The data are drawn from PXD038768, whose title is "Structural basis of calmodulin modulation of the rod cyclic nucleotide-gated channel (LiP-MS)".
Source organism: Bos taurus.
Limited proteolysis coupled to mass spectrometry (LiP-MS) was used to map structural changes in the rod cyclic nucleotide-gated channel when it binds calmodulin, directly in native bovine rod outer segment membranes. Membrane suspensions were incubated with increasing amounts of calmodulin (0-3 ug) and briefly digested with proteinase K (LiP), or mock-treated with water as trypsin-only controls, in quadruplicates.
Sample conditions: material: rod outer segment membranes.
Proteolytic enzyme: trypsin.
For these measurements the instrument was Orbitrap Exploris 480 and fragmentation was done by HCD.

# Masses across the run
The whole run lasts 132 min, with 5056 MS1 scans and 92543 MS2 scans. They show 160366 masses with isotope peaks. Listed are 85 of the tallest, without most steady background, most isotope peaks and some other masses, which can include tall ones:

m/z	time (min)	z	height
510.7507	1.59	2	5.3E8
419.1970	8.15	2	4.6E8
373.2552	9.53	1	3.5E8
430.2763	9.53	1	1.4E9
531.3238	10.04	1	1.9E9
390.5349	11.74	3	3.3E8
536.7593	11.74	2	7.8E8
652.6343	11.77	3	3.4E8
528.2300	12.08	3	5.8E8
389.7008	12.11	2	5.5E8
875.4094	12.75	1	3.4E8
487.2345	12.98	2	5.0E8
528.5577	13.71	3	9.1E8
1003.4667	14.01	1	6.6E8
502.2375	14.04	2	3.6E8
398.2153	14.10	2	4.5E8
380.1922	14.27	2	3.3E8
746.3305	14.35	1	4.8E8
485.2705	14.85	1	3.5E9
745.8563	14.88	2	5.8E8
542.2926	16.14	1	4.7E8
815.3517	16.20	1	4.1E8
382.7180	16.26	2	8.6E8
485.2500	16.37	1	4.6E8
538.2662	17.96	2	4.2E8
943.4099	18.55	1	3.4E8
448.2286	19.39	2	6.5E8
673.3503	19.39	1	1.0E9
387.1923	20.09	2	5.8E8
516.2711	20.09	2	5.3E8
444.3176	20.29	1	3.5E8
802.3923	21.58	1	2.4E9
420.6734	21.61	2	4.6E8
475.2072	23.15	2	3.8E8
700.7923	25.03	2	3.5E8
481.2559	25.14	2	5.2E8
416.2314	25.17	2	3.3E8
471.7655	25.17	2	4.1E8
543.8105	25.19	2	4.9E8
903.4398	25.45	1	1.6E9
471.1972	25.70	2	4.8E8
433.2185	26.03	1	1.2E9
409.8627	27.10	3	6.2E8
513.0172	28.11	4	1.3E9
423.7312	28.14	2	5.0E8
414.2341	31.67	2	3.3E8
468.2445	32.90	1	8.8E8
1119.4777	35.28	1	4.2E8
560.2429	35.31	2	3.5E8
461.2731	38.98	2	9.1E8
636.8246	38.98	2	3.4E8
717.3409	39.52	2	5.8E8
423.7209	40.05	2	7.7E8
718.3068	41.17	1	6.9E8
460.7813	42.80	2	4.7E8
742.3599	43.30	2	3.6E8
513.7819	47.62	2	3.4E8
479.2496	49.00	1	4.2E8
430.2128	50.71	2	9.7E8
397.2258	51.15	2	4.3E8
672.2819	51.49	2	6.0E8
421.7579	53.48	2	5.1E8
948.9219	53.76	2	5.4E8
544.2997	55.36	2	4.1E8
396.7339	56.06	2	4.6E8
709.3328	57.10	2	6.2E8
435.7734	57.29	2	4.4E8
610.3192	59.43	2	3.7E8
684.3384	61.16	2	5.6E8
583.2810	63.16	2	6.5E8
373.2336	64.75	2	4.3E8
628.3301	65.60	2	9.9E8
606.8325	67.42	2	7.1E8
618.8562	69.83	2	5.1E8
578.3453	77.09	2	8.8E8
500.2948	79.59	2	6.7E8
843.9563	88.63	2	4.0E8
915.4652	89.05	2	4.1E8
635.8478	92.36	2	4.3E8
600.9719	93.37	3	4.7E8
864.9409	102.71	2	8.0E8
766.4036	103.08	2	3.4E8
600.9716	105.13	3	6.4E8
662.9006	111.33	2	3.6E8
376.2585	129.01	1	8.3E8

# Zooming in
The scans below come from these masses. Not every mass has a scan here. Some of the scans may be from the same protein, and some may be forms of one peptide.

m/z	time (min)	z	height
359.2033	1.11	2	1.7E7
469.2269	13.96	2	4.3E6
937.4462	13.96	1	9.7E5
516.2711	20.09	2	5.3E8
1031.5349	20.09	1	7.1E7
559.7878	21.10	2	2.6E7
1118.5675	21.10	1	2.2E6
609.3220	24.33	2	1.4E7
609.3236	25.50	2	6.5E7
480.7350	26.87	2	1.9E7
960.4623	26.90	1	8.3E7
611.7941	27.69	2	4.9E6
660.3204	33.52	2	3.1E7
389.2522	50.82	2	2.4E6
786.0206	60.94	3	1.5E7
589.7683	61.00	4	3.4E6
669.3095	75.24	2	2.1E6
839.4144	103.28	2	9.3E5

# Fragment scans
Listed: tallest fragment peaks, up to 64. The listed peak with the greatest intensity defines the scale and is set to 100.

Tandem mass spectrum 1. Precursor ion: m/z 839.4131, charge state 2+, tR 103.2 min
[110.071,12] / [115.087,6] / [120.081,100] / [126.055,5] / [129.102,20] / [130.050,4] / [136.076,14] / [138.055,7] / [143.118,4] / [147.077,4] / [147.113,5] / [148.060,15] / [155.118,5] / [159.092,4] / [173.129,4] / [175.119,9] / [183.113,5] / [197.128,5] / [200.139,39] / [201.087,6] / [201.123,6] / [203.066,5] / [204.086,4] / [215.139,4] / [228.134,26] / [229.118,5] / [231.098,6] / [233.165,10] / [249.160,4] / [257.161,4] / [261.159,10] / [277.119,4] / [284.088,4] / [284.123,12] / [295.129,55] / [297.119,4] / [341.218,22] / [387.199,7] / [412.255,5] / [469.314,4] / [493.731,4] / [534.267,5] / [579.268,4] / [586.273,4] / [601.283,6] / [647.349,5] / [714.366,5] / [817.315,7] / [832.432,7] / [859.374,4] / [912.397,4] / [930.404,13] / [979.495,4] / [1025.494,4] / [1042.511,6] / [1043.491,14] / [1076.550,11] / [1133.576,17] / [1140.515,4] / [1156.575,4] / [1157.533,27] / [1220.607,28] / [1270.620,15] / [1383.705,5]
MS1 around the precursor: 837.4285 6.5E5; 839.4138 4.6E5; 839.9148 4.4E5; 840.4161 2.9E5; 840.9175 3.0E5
Labelled peaks:
mz,ion
148.06,y1 +E
295.13,y2 +F
228.13,b2 +NL
341.22,b3 +L
412.26,b4 +A
1042.51,b9
1157.53,b10 +D
579.27,b10^2
1270.62,b11 +L
1383.71,b12 +L
130.05,y1-H2O
277.12,y2-H2O
1140.52,b10-NH3
200.14,a2
201.09,internal-AE
201.12,internal-DL-CO
229.12,internal-DL
233.17,internal-LF-CO
261.16,internal-LF
120.08,immonium F
Plausible peptides: {"NLLAEEKDEDLLFE": "99%"}

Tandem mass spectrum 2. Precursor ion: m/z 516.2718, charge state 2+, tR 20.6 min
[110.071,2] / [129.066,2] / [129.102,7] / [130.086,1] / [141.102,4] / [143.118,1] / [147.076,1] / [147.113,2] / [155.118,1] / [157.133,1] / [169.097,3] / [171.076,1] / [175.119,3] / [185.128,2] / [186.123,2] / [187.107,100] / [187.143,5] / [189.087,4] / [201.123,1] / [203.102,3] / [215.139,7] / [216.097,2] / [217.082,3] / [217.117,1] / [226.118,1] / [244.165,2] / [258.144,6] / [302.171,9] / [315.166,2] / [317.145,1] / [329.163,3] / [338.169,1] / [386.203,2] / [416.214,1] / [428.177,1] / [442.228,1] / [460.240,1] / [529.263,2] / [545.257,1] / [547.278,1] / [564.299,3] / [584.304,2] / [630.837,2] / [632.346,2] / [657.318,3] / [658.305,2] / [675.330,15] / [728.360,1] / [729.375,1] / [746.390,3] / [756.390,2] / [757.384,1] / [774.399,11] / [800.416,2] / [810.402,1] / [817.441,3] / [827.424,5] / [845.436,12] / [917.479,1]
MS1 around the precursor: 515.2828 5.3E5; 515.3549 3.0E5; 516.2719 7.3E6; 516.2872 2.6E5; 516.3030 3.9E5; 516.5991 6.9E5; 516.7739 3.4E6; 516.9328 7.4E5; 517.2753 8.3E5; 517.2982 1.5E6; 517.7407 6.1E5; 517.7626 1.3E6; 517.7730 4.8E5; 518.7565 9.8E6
Labelled peaks:
mz,ion
187.11,y2 +PA
258.14,y3 +A
460.24,b4
675.33,b6 +SQ
338.17,b6^2
774.40,b7 +V
845.44,b8 +A
169.10,y2-H2O
442.23,b4-H2O
529.26,b5-H2O
657.32,b6-H2O
658.31,b6-NH3
329.16,b6-H2O^2
756.39,b7-H2O
827.42,b8-H2O
817.44,a8
171.08,internal-TS-H2O
189.09,internal-TS
216.10,internal-SQ
315.17,internal-SQV
317.15,internal-TSQ
386.20,internal-SQVA
416.21,internal-TSQV
Plausible peptides: {"KTETSQVAPA": "99%"}

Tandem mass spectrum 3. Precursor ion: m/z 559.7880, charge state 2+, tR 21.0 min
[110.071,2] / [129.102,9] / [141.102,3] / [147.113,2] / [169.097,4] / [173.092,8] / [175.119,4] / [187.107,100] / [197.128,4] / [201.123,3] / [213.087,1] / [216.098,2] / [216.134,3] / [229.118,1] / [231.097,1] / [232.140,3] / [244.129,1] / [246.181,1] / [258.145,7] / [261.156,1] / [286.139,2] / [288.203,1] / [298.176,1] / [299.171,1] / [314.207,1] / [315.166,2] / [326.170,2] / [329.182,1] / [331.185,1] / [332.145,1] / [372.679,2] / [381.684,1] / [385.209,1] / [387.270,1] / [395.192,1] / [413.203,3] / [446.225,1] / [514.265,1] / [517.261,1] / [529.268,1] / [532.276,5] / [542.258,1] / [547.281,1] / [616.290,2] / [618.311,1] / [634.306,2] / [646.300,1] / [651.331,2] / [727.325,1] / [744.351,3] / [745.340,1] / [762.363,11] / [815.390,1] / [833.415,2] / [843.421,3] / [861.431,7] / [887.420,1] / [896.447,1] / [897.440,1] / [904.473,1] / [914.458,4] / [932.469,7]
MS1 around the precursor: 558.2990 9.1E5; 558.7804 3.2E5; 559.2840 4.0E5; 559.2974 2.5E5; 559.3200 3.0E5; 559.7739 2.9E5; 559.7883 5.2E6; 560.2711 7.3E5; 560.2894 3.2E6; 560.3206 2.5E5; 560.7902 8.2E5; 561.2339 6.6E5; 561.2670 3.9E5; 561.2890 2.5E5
Against scan 2, this peptide measures about 87.03 Da heavier. The peaks in common include scan 2's y2 and y3. Shifted by that mass, divided by the ion's charge: scan 2's b6 to 762.36 (b7 here), b6^2 to 381.68 (b7^2 here), b7 to 861.43 (b8 here), b8 to 932.47 (b9 here).
Labelled peaks:
mz,ion
187.11,y2 +PA
258.15,y3 +A
216.13,b2 +SK
446.23,b4 +TE
634.31,b6 +TS
762.36,b7 +Q
381.68,b7^2
861.43,b8 +V
932.47,b9 +A
169.10,y2-H2O
299.17,b3-H2O
616.29,b6-H2O
744.35,b7-H2O
745.34,b7-NH3
372.68,b7-H2O^2
843.42,b8-H2O
914.46,b9-H2O
904.47,a9
213.09,internal-TE-H2O
216.10,internal-SQ
231.10,internal-TE
315.17,internal-SQV
332.15,internal-TET
Plausible peptides: {"SKTETSQVAPA": "99%"}

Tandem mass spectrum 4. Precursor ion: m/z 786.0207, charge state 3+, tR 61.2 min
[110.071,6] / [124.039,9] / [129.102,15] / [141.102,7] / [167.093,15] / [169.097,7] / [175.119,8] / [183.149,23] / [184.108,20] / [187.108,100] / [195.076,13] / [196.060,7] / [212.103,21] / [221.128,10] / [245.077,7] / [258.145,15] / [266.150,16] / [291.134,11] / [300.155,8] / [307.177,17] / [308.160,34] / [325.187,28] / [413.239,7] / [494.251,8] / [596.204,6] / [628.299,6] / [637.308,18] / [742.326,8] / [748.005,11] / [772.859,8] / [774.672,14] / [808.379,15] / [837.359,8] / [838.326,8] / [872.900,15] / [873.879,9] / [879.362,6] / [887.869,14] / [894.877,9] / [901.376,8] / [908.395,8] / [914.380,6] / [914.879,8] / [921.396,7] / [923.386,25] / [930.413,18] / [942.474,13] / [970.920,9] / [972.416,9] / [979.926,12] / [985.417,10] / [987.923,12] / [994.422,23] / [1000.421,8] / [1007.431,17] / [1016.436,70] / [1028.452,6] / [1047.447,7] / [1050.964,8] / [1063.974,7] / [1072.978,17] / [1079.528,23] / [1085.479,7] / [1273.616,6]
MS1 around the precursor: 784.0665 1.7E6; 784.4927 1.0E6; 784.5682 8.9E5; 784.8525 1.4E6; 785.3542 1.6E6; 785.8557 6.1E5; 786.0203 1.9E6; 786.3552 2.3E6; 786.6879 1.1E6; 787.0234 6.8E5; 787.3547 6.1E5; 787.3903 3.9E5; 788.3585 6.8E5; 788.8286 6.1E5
Labelled peaks:
mz,ion
187.11,y2 +PA
258.15,y3 +A
628.30,y12^2
772.86,y15^2 +STT
808.38,y16^2 +A
872.90,y17^2 +E
930.41,y18^2 +D
987.92,y19^2 +D
1016.44,y20^2 +G
1072.98,y21^2 +L
748.01,y22^3 +P
212.10,b2 +NP
325.19,b3 +L
1000.42,b10
1085.48,b21^2
169.10,y2-H2O
923.39,y9-H2O
1007.43,y20-H2O^2
1063.97,y21-H2O^2
195.08,b2-NH3
307.18,b3-H2O
308.16,b3-NH3
184.11,a2
245.08,internal-DE
Plausible peptides: {"NPLGDDEASTTVSKTETSQVAPA + a calcium ion in place of two protons (+37.947 Da) (site open)": "90%"}

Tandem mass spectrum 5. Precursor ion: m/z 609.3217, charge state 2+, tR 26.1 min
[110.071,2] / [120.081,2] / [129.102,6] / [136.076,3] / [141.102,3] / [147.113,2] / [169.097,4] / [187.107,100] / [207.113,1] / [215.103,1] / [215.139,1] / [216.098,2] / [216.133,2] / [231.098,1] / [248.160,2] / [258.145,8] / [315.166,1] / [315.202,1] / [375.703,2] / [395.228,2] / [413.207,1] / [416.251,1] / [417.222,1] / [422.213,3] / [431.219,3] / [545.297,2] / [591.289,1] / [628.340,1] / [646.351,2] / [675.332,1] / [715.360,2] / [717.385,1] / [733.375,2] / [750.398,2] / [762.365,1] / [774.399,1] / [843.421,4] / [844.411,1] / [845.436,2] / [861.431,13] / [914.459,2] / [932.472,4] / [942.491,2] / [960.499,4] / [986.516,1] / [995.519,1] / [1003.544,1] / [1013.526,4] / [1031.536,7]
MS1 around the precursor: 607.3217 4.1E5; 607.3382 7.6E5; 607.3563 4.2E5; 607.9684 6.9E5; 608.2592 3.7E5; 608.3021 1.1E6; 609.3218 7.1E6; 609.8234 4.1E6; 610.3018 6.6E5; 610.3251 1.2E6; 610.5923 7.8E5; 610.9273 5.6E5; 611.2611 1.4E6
Compared with scan 3, this peptide measures about 99.07 Da heavier. Recurring here: scan 3's y3. Moved by the same mass, divided by the ion's charge: scan 3's b2 to 315.20 (b3 here), b4 to 545.30 (b5 here), b6 to 733.38 (b7 here), b7 to 861.43 (b8 here), b7^2 to 431.22 (b8^2 here).
Labelled peaks:
mz,ion
258.15,y3 +APA
187.11,b2 +VS
315.20,b3 +K
416.25,b4 +T
545.30,b5 +E
733.38,b7 +TS
861.43,b8 +Q
431.22,b8^2
960.50,b9 +V
1031.54,b10 +A
169.10,b2-H2O
715.36,b7-H2O
843.42,b8-H2O
844.41,b8-NH3
422.21,b8-H2O^2
942.49,b9-H2O
1013.53,b10-H2O
1003.54,a10
216.10,internal-SQ
216.13,internal-SK
231.10,internal-TE
315.17,internal-SQV
Plausible peptides: {"VSKTETSQVAPA": "99%"}

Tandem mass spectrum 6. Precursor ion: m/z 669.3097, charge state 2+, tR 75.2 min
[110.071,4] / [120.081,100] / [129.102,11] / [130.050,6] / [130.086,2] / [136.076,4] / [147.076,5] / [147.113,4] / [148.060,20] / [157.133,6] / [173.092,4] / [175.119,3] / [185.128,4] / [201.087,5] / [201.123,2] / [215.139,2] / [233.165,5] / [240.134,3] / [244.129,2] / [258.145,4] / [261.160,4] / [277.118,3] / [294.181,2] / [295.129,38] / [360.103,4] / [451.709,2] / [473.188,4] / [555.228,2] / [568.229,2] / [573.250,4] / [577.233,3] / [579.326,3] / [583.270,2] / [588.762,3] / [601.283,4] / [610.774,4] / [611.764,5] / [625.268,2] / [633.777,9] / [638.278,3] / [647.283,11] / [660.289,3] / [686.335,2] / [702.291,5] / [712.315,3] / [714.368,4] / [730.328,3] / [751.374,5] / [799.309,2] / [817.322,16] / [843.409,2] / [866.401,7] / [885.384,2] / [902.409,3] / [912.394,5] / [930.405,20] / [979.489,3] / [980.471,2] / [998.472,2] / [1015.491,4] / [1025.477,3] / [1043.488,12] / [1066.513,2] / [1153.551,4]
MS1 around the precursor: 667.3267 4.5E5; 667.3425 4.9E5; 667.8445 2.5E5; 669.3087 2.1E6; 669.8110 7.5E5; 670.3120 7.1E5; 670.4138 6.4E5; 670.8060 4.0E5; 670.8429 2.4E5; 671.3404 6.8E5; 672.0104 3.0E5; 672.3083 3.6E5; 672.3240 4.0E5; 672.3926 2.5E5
Against scan 1, the neutral mass is about 340.21 Da lighter. Recurring here: that scan's y1 and y2. Moved by the same mass: scan 1's b9 to 702.29 (b6 here), b10 to 817.32 (b7 here), b11 to 930.41 (b8 here), b12 to 1043.49 (b9 here).
Labelled peaks:
mz,ion
148.06,y1 +E
295.13,y2 +F
201.09,b2 +AE
573.25,b5 +EKD
702.29,b6 +E
817.32,b7 +D
930.41,b8 +L
1043.49,b9 +L
130.05,y1-H2O
277.12,y2-H2O
799.31,b7-H2O
912.39,b8-H2O
1025.48,b9-H2O
173.09,a2
902.41,a8
1015.49,a9
233.17,internal-LF-CO
240.13,internal-EK-H2O
244.13,internal-KD
258.15,internal-EK
261.16,internal-LF
360.10,internal-DED
473.19,internal-DEDL
120.08,immonium F
Plausible peptides: {"AEEKDEDLLFE": "99%"}

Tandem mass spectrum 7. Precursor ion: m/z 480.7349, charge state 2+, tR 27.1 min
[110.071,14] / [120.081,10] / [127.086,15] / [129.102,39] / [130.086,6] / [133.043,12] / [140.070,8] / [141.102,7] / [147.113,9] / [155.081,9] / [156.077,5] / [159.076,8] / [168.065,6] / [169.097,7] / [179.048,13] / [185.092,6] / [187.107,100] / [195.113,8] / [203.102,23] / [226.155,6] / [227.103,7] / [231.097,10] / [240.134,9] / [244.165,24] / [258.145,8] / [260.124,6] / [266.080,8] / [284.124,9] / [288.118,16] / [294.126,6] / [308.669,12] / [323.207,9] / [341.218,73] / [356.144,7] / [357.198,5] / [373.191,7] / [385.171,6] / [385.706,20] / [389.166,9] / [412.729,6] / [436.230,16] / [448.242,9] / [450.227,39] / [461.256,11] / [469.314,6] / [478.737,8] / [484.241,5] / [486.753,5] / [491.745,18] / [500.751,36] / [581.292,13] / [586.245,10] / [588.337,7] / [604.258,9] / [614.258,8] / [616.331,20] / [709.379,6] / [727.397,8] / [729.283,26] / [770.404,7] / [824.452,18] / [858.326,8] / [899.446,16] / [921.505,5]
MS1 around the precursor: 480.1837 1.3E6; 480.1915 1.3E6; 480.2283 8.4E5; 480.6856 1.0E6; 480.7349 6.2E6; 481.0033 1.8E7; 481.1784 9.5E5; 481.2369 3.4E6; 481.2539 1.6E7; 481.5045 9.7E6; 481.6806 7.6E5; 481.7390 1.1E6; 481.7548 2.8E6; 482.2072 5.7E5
Against scan 2, this peptide measures about 71.07 Da lighter. The peaks in common include scan 2's y2 and y3. Shifted by that mass: scan 2's b4 to 389.17 (b3 here), b6 to 604.26 (b5 here).
Labelled peaks:
mz,ion
187.11,y2 +PA
258.15,y3 +A
159.08,b1 +[Carbamidomethyl]-T
288.12,b2 +E
389.17,b3 +T
604.26,b5 +SQ
169.10,y2-H2O
240.13,y3-H2O
586.25,b5-H2O
260.12,a2
Plausible peptides: {"[Carbamidomethyl]-TETSQVAPA": "85%"}

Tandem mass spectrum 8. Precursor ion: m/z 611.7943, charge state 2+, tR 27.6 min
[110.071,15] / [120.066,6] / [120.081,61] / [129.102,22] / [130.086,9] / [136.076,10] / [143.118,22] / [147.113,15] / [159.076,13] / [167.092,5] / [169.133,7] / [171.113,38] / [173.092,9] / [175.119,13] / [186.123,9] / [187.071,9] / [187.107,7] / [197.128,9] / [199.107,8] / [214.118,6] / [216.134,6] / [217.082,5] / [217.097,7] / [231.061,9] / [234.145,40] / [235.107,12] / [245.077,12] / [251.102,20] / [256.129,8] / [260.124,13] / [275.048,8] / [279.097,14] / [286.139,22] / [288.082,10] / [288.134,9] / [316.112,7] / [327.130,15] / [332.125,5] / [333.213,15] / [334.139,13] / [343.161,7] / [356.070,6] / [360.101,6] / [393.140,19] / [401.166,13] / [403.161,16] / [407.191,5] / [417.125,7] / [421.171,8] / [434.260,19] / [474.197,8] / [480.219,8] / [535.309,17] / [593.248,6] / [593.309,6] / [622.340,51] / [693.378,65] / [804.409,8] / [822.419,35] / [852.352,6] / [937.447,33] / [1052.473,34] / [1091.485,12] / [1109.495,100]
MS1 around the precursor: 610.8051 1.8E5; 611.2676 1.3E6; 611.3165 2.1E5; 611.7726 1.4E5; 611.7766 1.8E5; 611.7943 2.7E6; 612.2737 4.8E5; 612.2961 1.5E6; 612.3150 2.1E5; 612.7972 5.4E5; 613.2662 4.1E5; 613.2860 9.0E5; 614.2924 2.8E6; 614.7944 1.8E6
Labelled peaks:
mz,ion
147.11,y1 +K
234.15,y2 +S
333.21,y3 +V
434.26,y4 +T
535.31,y5 +T
622.34,y6 +S
693.38,y7 +A
822.42,y8 +E
937.45,y9 +D
1052.47,y10 +D
1109.50,y11 +G
171.11,b2 +LG
286.14,b3 +D
401.17,b4 +D
129.10,y1-H2O
130.09,y1-NH3
216.13,y2-H2O
804.41,y8-H2O
1091.49,y11-H2O
143.12,a2
159.08,internal-AS
187.11,internal-VS
217.08,internal-DE-CO
231.06,internal-DD
245.08,internal-DE
260.12,internal-AST
288.08,internal-GDD
316.11,internal-DEA
360.10,internal-DDE
417.13,internal-GDDE
Plausible peptides: {"LGDDEASTTVSK": "99%"}

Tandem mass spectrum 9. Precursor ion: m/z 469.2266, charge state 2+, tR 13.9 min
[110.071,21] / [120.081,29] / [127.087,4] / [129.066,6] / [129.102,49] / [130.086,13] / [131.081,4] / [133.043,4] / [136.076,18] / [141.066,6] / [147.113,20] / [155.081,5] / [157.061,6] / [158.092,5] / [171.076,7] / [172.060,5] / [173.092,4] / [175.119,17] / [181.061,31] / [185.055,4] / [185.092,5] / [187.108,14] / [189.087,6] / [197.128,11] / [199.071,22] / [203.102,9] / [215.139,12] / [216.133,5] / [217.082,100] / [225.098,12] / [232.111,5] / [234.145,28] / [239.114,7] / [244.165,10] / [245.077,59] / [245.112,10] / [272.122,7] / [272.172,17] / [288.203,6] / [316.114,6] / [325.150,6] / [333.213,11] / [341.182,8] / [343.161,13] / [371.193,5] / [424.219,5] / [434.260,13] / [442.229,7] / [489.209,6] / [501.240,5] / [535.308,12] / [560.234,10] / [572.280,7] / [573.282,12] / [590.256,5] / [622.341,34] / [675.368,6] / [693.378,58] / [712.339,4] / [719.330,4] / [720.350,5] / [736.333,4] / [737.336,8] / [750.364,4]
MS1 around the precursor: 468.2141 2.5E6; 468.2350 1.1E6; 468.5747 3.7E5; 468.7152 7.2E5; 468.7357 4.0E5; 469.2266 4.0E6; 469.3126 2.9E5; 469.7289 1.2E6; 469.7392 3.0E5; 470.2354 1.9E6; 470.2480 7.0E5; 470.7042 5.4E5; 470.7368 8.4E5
Against scan 8, the neutral mass is about 285.14 Da lighter. Shared peaks include that scan's y1, y2, y3, y4, y5, y6 and y7.
Labelled peaks:
mz,ion
147.11,y1 +K
234.15,y2 +S
333.21,y3 +V
434.26,y4 +T
535.31,y5 +T
622.34,y6 +S
693.38,y7 +A
245.08,b2 +DE
316.11,b3 +A
129.10,y1-H2O
130.09,y1-NH3
216.13,y2-H2O
675.37,y7-H2O
217.08,a2
171.08,internal-ST-H2O
185.09,internal-TT-H2O
187.11,internal-VS
189.09,internal-ST
203.10,internal-TT
Plausible peptides: {"DEASTTVSK": "99%"}

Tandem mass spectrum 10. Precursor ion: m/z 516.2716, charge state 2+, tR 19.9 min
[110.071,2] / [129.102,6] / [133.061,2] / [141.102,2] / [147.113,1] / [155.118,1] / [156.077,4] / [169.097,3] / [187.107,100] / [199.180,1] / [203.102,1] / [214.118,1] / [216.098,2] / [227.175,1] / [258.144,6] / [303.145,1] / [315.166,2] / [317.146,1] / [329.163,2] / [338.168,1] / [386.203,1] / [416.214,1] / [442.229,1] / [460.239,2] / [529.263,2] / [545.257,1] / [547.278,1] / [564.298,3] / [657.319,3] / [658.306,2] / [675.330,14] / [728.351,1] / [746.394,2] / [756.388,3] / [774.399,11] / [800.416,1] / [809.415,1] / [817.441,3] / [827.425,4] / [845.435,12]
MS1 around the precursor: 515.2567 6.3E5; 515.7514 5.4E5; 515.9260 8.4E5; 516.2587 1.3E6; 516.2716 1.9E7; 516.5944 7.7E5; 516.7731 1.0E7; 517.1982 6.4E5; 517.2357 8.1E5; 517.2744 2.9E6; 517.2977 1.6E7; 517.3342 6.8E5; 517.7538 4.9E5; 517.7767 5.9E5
Same precursor as scan 2. Recurring here: that scan's b4, b6, b6^2, b7, b8, y2 and y3.
Labelled peaks:
mz,ion
187.11,y2 +PA
258.14,y3 +A
460.24,b4
675.33,b6 +SQ
338.17,b6^2
774.40,b7 +V
845.44,b8 +A
169.10,y2-H2O
442.23,b4-H2O
529.26,b5-H2O
657.32,b6-H2O
658.31,b6-NH3
329.16,b6-H2O^2
756.39,b7-H2O
827.43,b8-H2O
817.44,a8
216.10,internal-SQ
315.17,internal-SQV
317.15,internal-TSQ
386.20,internal-SQVA
416.21,internal-TSQV
Plausible peptides: {"KTETSQVAPA": "99%"}

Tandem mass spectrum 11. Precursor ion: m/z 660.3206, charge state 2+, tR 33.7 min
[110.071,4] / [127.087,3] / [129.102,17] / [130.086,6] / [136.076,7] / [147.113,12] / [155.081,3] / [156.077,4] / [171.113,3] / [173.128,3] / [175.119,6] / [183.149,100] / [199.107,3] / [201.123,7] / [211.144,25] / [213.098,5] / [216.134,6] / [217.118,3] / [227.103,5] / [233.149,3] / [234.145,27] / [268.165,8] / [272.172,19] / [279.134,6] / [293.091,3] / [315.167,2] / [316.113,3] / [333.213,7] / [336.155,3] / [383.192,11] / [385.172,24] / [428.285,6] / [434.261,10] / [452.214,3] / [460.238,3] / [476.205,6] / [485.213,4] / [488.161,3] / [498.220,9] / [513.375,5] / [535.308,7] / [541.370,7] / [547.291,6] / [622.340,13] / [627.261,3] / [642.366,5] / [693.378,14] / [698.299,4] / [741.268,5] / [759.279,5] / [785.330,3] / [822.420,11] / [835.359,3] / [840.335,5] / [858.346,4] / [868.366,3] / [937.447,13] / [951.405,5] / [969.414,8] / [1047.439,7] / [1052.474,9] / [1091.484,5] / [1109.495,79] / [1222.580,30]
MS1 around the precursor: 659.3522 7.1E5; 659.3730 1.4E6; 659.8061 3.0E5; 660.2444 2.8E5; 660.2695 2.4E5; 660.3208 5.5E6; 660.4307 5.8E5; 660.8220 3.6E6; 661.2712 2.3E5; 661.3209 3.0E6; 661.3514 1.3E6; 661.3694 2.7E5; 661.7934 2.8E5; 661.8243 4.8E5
Compared with scan 8, this peptide measures about 97.05 Da heavier. Recurring here: that scan's y4, y5, y6, y7, y8, y9, y10 and y11. Moved by the same mass: that scan's b2 to 268.17 (b3 here), b3 to 383.19 (b4 here), b4 to 498.22 (b5 here).
Labelled peaks:
mz,ion
147.11,y1 +K
234.15,y2 +S
333.21,y3 +V
434.26,y4 +T
535.31,y5 +T
622.34,y6 +S
693.38,y7 +A
822.42,y8 +E
937.45,y9 +D
1052.47,y10 +D
1109.50,y11 +G
1222.58,y12 +L
211.14,b2 +PL
268.17,b3 +G
383.19,b4 +D
498.22,b5 +D
627.26,b6 +E
698.30,b7 +A
785.33,b8 +S
129.10,y1-H2O
130.09,y1-NH3
216.13,y2-H2O
217.12,y2-NH3
1091.48,y11-H2O
868.37,b9-H2O
969.41,b10-H2O
183.15,a2
171.11,internal-LG
173.13,internal-TV-CO
201.12,internal-TV
316.11,internal-DEA
Plausible peptides: {"PLGDDEASTTVSK": "99%"}

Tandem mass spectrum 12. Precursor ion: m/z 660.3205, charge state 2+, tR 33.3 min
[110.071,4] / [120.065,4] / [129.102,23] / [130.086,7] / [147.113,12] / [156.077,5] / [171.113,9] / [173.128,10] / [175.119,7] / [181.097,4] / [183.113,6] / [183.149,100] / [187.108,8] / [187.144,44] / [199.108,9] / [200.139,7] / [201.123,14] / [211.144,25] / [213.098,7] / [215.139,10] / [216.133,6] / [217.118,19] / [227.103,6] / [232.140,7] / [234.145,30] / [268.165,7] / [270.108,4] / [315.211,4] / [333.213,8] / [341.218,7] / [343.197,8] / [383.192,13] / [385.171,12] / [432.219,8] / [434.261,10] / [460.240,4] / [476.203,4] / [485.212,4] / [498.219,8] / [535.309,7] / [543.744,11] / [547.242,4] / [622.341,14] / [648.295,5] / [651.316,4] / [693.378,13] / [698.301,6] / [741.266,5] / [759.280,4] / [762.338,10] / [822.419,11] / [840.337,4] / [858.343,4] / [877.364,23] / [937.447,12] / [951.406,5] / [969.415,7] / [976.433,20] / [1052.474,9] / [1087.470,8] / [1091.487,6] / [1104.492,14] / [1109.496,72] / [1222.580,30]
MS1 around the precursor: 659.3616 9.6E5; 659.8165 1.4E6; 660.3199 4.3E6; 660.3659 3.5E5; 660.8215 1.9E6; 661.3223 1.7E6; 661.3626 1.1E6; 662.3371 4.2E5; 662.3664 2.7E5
Same precursor as scan 11 and at about the same time. Recurring here: that scan's y5, y6, y7, y8, y9, y10, y11 and y12.
Labelled peaks:
mz,ion
147.11,y1 +K
234.15,y2 +S
333.21,y3 +V
434.26,y4 +T
535.31,y5 +T
622.34,y6 +S
693.38,y7 +A
822.42,y8 +E
937.45,y9 +D
1052.47,y10 +D
1109.50,y11 +G
1222.58,y12 +L
211.14,b2 +PL
268.17,b3 +G
383.19,b4 +D
498.22,b5 +D
698.30,b7 +EA
129.10,y1-H2O
130.09,y1-NH3
216.13,y2-H2O
217.12,y2-NH3
1091.49,y11-H2O
969.42,b10-H2O
183.15,a2
651.32,prec-H2O^2
171.11,internal-LG
173.13,internal-TV-CO
183.11,internal-TV-H2O
187.11,internal-VS
201.12,internal-TV
Plausible peptides: {"PLGDDEASTTVSK": "99%"}

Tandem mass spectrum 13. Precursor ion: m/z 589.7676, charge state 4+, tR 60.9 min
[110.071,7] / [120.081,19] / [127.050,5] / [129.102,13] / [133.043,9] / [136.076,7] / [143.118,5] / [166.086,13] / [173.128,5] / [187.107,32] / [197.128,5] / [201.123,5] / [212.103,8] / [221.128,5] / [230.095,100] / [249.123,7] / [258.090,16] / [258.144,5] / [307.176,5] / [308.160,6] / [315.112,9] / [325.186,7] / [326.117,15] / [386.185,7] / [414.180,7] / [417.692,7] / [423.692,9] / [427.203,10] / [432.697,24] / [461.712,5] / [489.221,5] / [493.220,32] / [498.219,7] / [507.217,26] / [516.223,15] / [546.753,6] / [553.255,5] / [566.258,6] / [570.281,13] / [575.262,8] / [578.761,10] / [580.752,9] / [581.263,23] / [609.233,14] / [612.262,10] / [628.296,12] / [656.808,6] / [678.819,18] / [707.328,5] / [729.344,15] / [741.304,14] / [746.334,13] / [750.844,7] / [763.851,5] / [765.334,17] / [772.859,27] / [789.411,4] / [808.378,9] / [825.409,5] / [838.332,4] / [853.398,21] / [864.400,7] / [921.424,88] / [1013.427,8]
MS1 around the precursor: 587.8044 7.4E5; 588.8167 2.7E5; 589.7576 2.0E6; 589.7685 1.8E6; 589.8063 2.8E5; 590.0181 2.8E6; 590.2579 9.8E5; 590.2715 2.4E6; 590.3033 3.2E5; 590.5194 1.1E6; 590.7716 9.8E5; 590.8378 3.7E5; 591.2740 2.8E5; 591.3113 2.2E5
Same neutral mass as scan 4, at another charge and at about the same time. The peaks in common include scan 4's b2, b3, y2, y3, y12^2, y15^2 and y16^2.
Labelled peaks:
mz,ion
187.11,y2 +PA
258.14,y3 +A
578.76,y11^2
628.30,y12^2 +V
678.82,y13^2 +T
729.34,y14^2 +T
772.86,y15^2 +S
808.38,y16^2 +A
212.10,b2 +NP
325.19,b3 +L
612.26,b6 +GDD
741.30,b7 +E
763.85,y15-H2O^2
307.18,b3-H2O
308.16,b3-NH3
498.22,internal-PLGDD
Plausible peptides: {"NPLGDDEASTTVSKTETSQVAPA + a calcium ion in place of two protons (+37.947 Da) (site open)": "90%"}

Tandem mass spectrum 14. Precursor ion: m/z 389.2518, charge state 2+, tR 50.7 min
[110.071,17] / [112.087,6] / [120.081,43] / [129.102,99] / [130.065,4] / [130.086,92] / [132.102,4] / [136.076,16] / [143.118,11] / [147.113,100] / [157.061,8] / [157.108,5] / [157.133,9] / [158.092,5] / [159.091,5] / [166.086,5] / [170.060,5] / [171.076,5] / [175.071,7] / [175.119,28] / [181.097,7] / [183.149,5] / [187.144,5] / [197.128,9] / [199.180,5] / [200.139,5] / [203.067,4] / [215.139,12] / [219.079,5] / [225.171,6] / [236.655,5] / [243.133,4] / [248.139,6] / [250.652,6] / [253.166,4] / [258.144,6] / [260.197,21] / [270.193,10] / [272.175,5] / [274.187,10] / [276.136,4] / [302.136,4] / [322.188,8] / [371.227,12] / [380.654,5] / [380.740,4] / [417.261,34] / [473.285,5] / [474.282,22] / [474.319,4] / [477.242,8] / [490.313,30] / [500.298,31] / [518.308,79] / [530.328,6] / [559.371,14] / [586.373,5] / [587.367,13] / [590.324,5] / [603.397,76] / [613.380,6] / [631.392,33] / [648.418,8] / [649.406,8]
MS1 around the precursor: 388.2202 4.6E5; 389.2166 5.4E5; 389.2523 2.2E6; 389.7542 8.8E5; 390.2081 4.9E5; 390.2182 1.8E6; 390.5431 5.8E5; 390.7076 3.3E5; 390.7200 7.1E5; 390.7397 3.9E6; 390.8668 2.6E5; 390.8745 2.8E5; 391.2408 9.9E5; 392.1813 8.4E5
Labelled peaks: -
Plausible peptides: unassigned

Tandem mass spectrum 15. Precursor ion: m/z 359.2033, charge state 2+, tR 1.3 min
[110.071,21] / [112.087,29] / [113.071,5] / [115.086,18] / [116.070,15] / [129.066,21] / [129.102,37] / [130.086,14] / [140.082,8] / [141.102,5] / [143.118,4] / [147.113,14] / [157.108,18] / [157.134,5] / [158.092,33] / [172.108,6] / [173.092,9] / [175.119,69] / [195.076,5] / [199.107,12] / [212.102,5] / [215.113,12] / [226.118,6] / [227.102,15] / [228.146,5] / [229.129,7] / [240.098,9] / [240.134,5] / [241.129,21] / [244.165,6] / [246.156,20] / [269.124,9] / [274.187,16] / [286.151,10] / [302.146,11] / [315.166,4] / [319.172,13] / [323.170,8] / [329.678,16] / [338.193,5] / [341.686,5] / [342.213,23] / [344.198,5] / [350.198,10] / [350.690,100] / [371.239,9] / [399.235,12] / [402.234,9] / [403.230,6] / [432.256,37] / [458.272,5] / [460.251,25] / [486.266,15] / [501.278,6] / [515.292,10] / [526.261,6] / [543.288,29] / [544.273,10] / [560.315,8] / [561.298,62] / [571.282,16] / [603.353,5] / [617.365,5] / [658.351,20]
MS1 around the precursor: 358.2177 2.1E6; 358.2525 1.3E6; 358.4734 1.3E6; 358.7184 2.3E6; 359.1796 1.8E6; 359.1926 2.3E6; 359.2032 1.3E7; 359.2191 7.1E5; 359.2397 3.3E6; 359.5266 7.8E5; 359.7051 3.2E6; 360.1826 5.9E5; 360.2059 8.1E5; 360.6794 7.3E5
Labelled peaks: -
Plausible peptides: unidentified

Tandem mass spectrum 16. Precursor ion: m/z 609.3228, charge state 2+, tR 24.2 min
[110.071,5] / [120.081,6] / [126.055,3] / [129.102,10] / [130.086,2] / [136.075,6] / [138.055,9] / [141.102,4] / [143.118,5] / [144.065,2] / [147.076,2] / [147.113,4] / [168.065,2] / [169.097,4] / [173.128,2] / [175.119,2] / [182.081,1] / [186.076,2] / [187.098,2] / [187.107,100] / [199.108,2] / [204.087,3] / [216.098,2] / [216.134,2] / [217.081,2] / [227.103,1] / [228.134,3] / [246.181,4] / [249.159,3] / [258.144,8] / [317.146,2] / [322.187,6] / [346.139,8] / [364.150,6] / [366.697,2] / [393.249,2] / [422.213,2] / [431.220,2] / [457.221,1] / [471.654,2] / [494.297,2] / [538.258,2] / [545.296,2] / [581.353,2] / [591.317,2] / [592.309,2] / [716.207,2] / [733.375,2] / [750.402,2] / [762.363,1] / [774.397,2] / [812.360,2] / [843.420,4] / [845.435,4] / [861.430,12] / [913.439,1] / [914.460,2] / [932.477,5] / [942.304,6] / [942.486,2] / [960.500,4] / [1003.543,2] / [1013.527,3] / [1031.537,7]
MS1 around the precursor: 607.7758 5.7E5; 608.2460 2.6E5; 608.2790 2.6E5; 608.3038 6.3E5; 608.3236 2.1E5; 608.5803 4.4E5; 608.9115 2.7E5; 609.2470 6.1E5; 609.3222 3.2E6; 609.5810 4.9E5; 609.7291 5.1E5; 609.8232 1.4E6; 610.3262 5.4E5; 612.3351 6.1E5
Same precursor as scan 5, but 2 min earlier. Recurring here: that scan's b2, b5, b7, b8, b8^2, b9, b10 and y3.
Labelled peaks:
mz,ion
258.14,y3 +APA
187.11,b2 +VS
545.30,b5 +KTE
733.38,b7 +TS
861.43,b8 +Q
431.22,b8^2
960.50,b9 +V
1031.54,b10 +A
169.10,b2-H2O
843.42,b8-H2O
422.21,b8-H2O^2
942.49,b9-H2O
1013.53,b10-H2O
1003.54,a10
216.10,internal-SQ
216.13,internal-SK
228.13,internal-QV
317.15,internal-TSQ
Plausible peptides: {"VSKTETSQVAPA": "99%"}

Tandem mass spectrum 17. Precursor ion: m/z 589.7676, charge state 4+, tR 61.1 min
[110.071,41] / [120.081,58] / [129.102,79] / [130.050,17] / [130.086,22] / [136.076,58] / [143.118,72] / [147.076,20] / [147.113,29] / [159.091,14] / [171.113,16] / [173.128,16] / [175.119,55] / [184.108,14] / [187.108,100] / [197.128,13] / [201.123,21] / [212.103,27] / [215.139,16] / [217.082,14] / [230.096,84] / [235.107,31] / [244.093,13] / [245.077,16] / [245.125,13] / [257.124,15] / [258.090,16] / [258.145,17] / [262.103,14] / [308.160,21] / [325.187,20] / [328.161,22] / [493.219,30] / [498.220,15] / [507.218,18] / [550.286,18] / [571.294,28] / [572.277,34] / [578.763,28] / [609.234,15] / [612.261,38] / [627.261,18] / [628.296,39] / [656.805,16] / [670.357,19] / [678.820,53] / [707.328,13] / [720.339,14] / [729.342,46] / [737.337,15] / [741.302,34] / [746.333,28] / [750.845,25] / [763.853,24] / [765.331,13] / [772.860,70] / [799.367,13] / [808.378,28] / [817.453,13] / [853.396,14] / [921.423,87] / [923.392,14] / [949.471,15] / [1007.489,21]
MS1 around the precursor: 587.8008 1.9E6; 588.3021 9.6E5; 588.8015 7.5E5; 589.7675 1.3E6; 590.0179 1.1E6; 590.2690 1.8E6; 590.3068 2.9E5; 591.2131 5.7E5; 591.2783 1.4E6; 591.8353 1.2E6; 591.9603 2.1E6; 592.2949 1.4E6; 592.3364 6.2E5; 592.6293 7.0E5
The same precursor as scan 13 and at about the same time. Recurring here: scan 13's y2, y3, y11^2, y12^2, y13^2, y14^2, y15^2 and y16^2.
Labelled peaks:
mz,ion
187.11,y2 +PA
258.15,y3 +A
578.76,y11^2
628.30,y12^2 +V
678.82,y13^2 +T
729.34,y14^2 +T
772.86,y15^2 +S
808.38,y16^2 +A
212.10,b2 +NP
325.19,b3 +L
612.26,b6 +GDD
741.30,b7 +E
720.34,y14-H2O^2
763.85,y15-H2O^2
799.37,y16-H2O^2
308.16,b3-NH3
184.11,a2
498.22,internal-PLGDD
627.26,internal-PLGDDE
Plausible peptides: {"NPLGDDEASTTVSKTETSQVAPA and a calcium ion in place of two protons (+37.947 Da), position not fixed by the fragments": "90%"}

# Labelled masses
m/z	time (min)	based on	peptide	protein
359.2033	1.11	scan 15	unlabelled	-
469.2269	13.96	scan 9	DEASTTVSK	RHO
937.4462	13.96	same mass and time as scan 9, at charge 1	DEASTTVSK	RHO
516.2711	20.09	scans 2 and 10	KTETSQVAPA	RHO
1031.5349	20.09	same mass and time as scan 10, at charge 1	KTETSQVAPA	RHO
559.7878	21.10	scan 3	SKTETSQVAPA	RHO
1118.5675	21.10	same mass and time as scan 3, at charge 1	SKTETSQVAPA	RHO
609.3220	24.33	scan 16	VSKTETSQVAPA	RHO
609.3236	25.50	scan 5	VSKTETSQVAPA	RHO
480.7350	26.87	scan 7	[Carbamidomethyl]-TETSQVAPA	RHO
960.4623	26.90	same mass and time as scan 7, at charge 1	[Carbamidomethyl]-TETSQVAPA	RHO
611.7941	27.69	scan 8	LGDDEASTTVSK	RHO
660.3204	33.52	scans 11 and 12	PLGDDEASTTVSK	RHO
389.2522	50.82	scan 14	unlabelled	-
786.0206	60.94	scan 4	NPLGDDEASTTVSKTETSQVAPA and a calcium ion in place of two protons (+37.947 Da), position not fixed by the fragments	RHO
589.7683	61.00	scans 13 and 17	NPLGDDEASTTVSKTETSQVAPA with a calcium ion in place of two protons (+37.947 Da) (unlocalised)	RHO
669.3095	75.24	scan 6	AEEKDEDLLFE	ATP6V1D
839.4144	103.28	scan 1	NLLAEEKDEDLLFE	ATP6V1D

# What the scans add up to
- Scans 1 and 6: 2 peptides of V-type proton ATPase subunit D (ATP6V1D, P39942). These scans cover residues 234-247 of its 247 residues.
- Scans 2, 3, 4, 5, 7, 8, 9, 10, 11, 12, 13, 16 and 17: 8 peptides of Rhodopsin (RHO, P02699). These scans cover residues 326-348 of its 348 residues.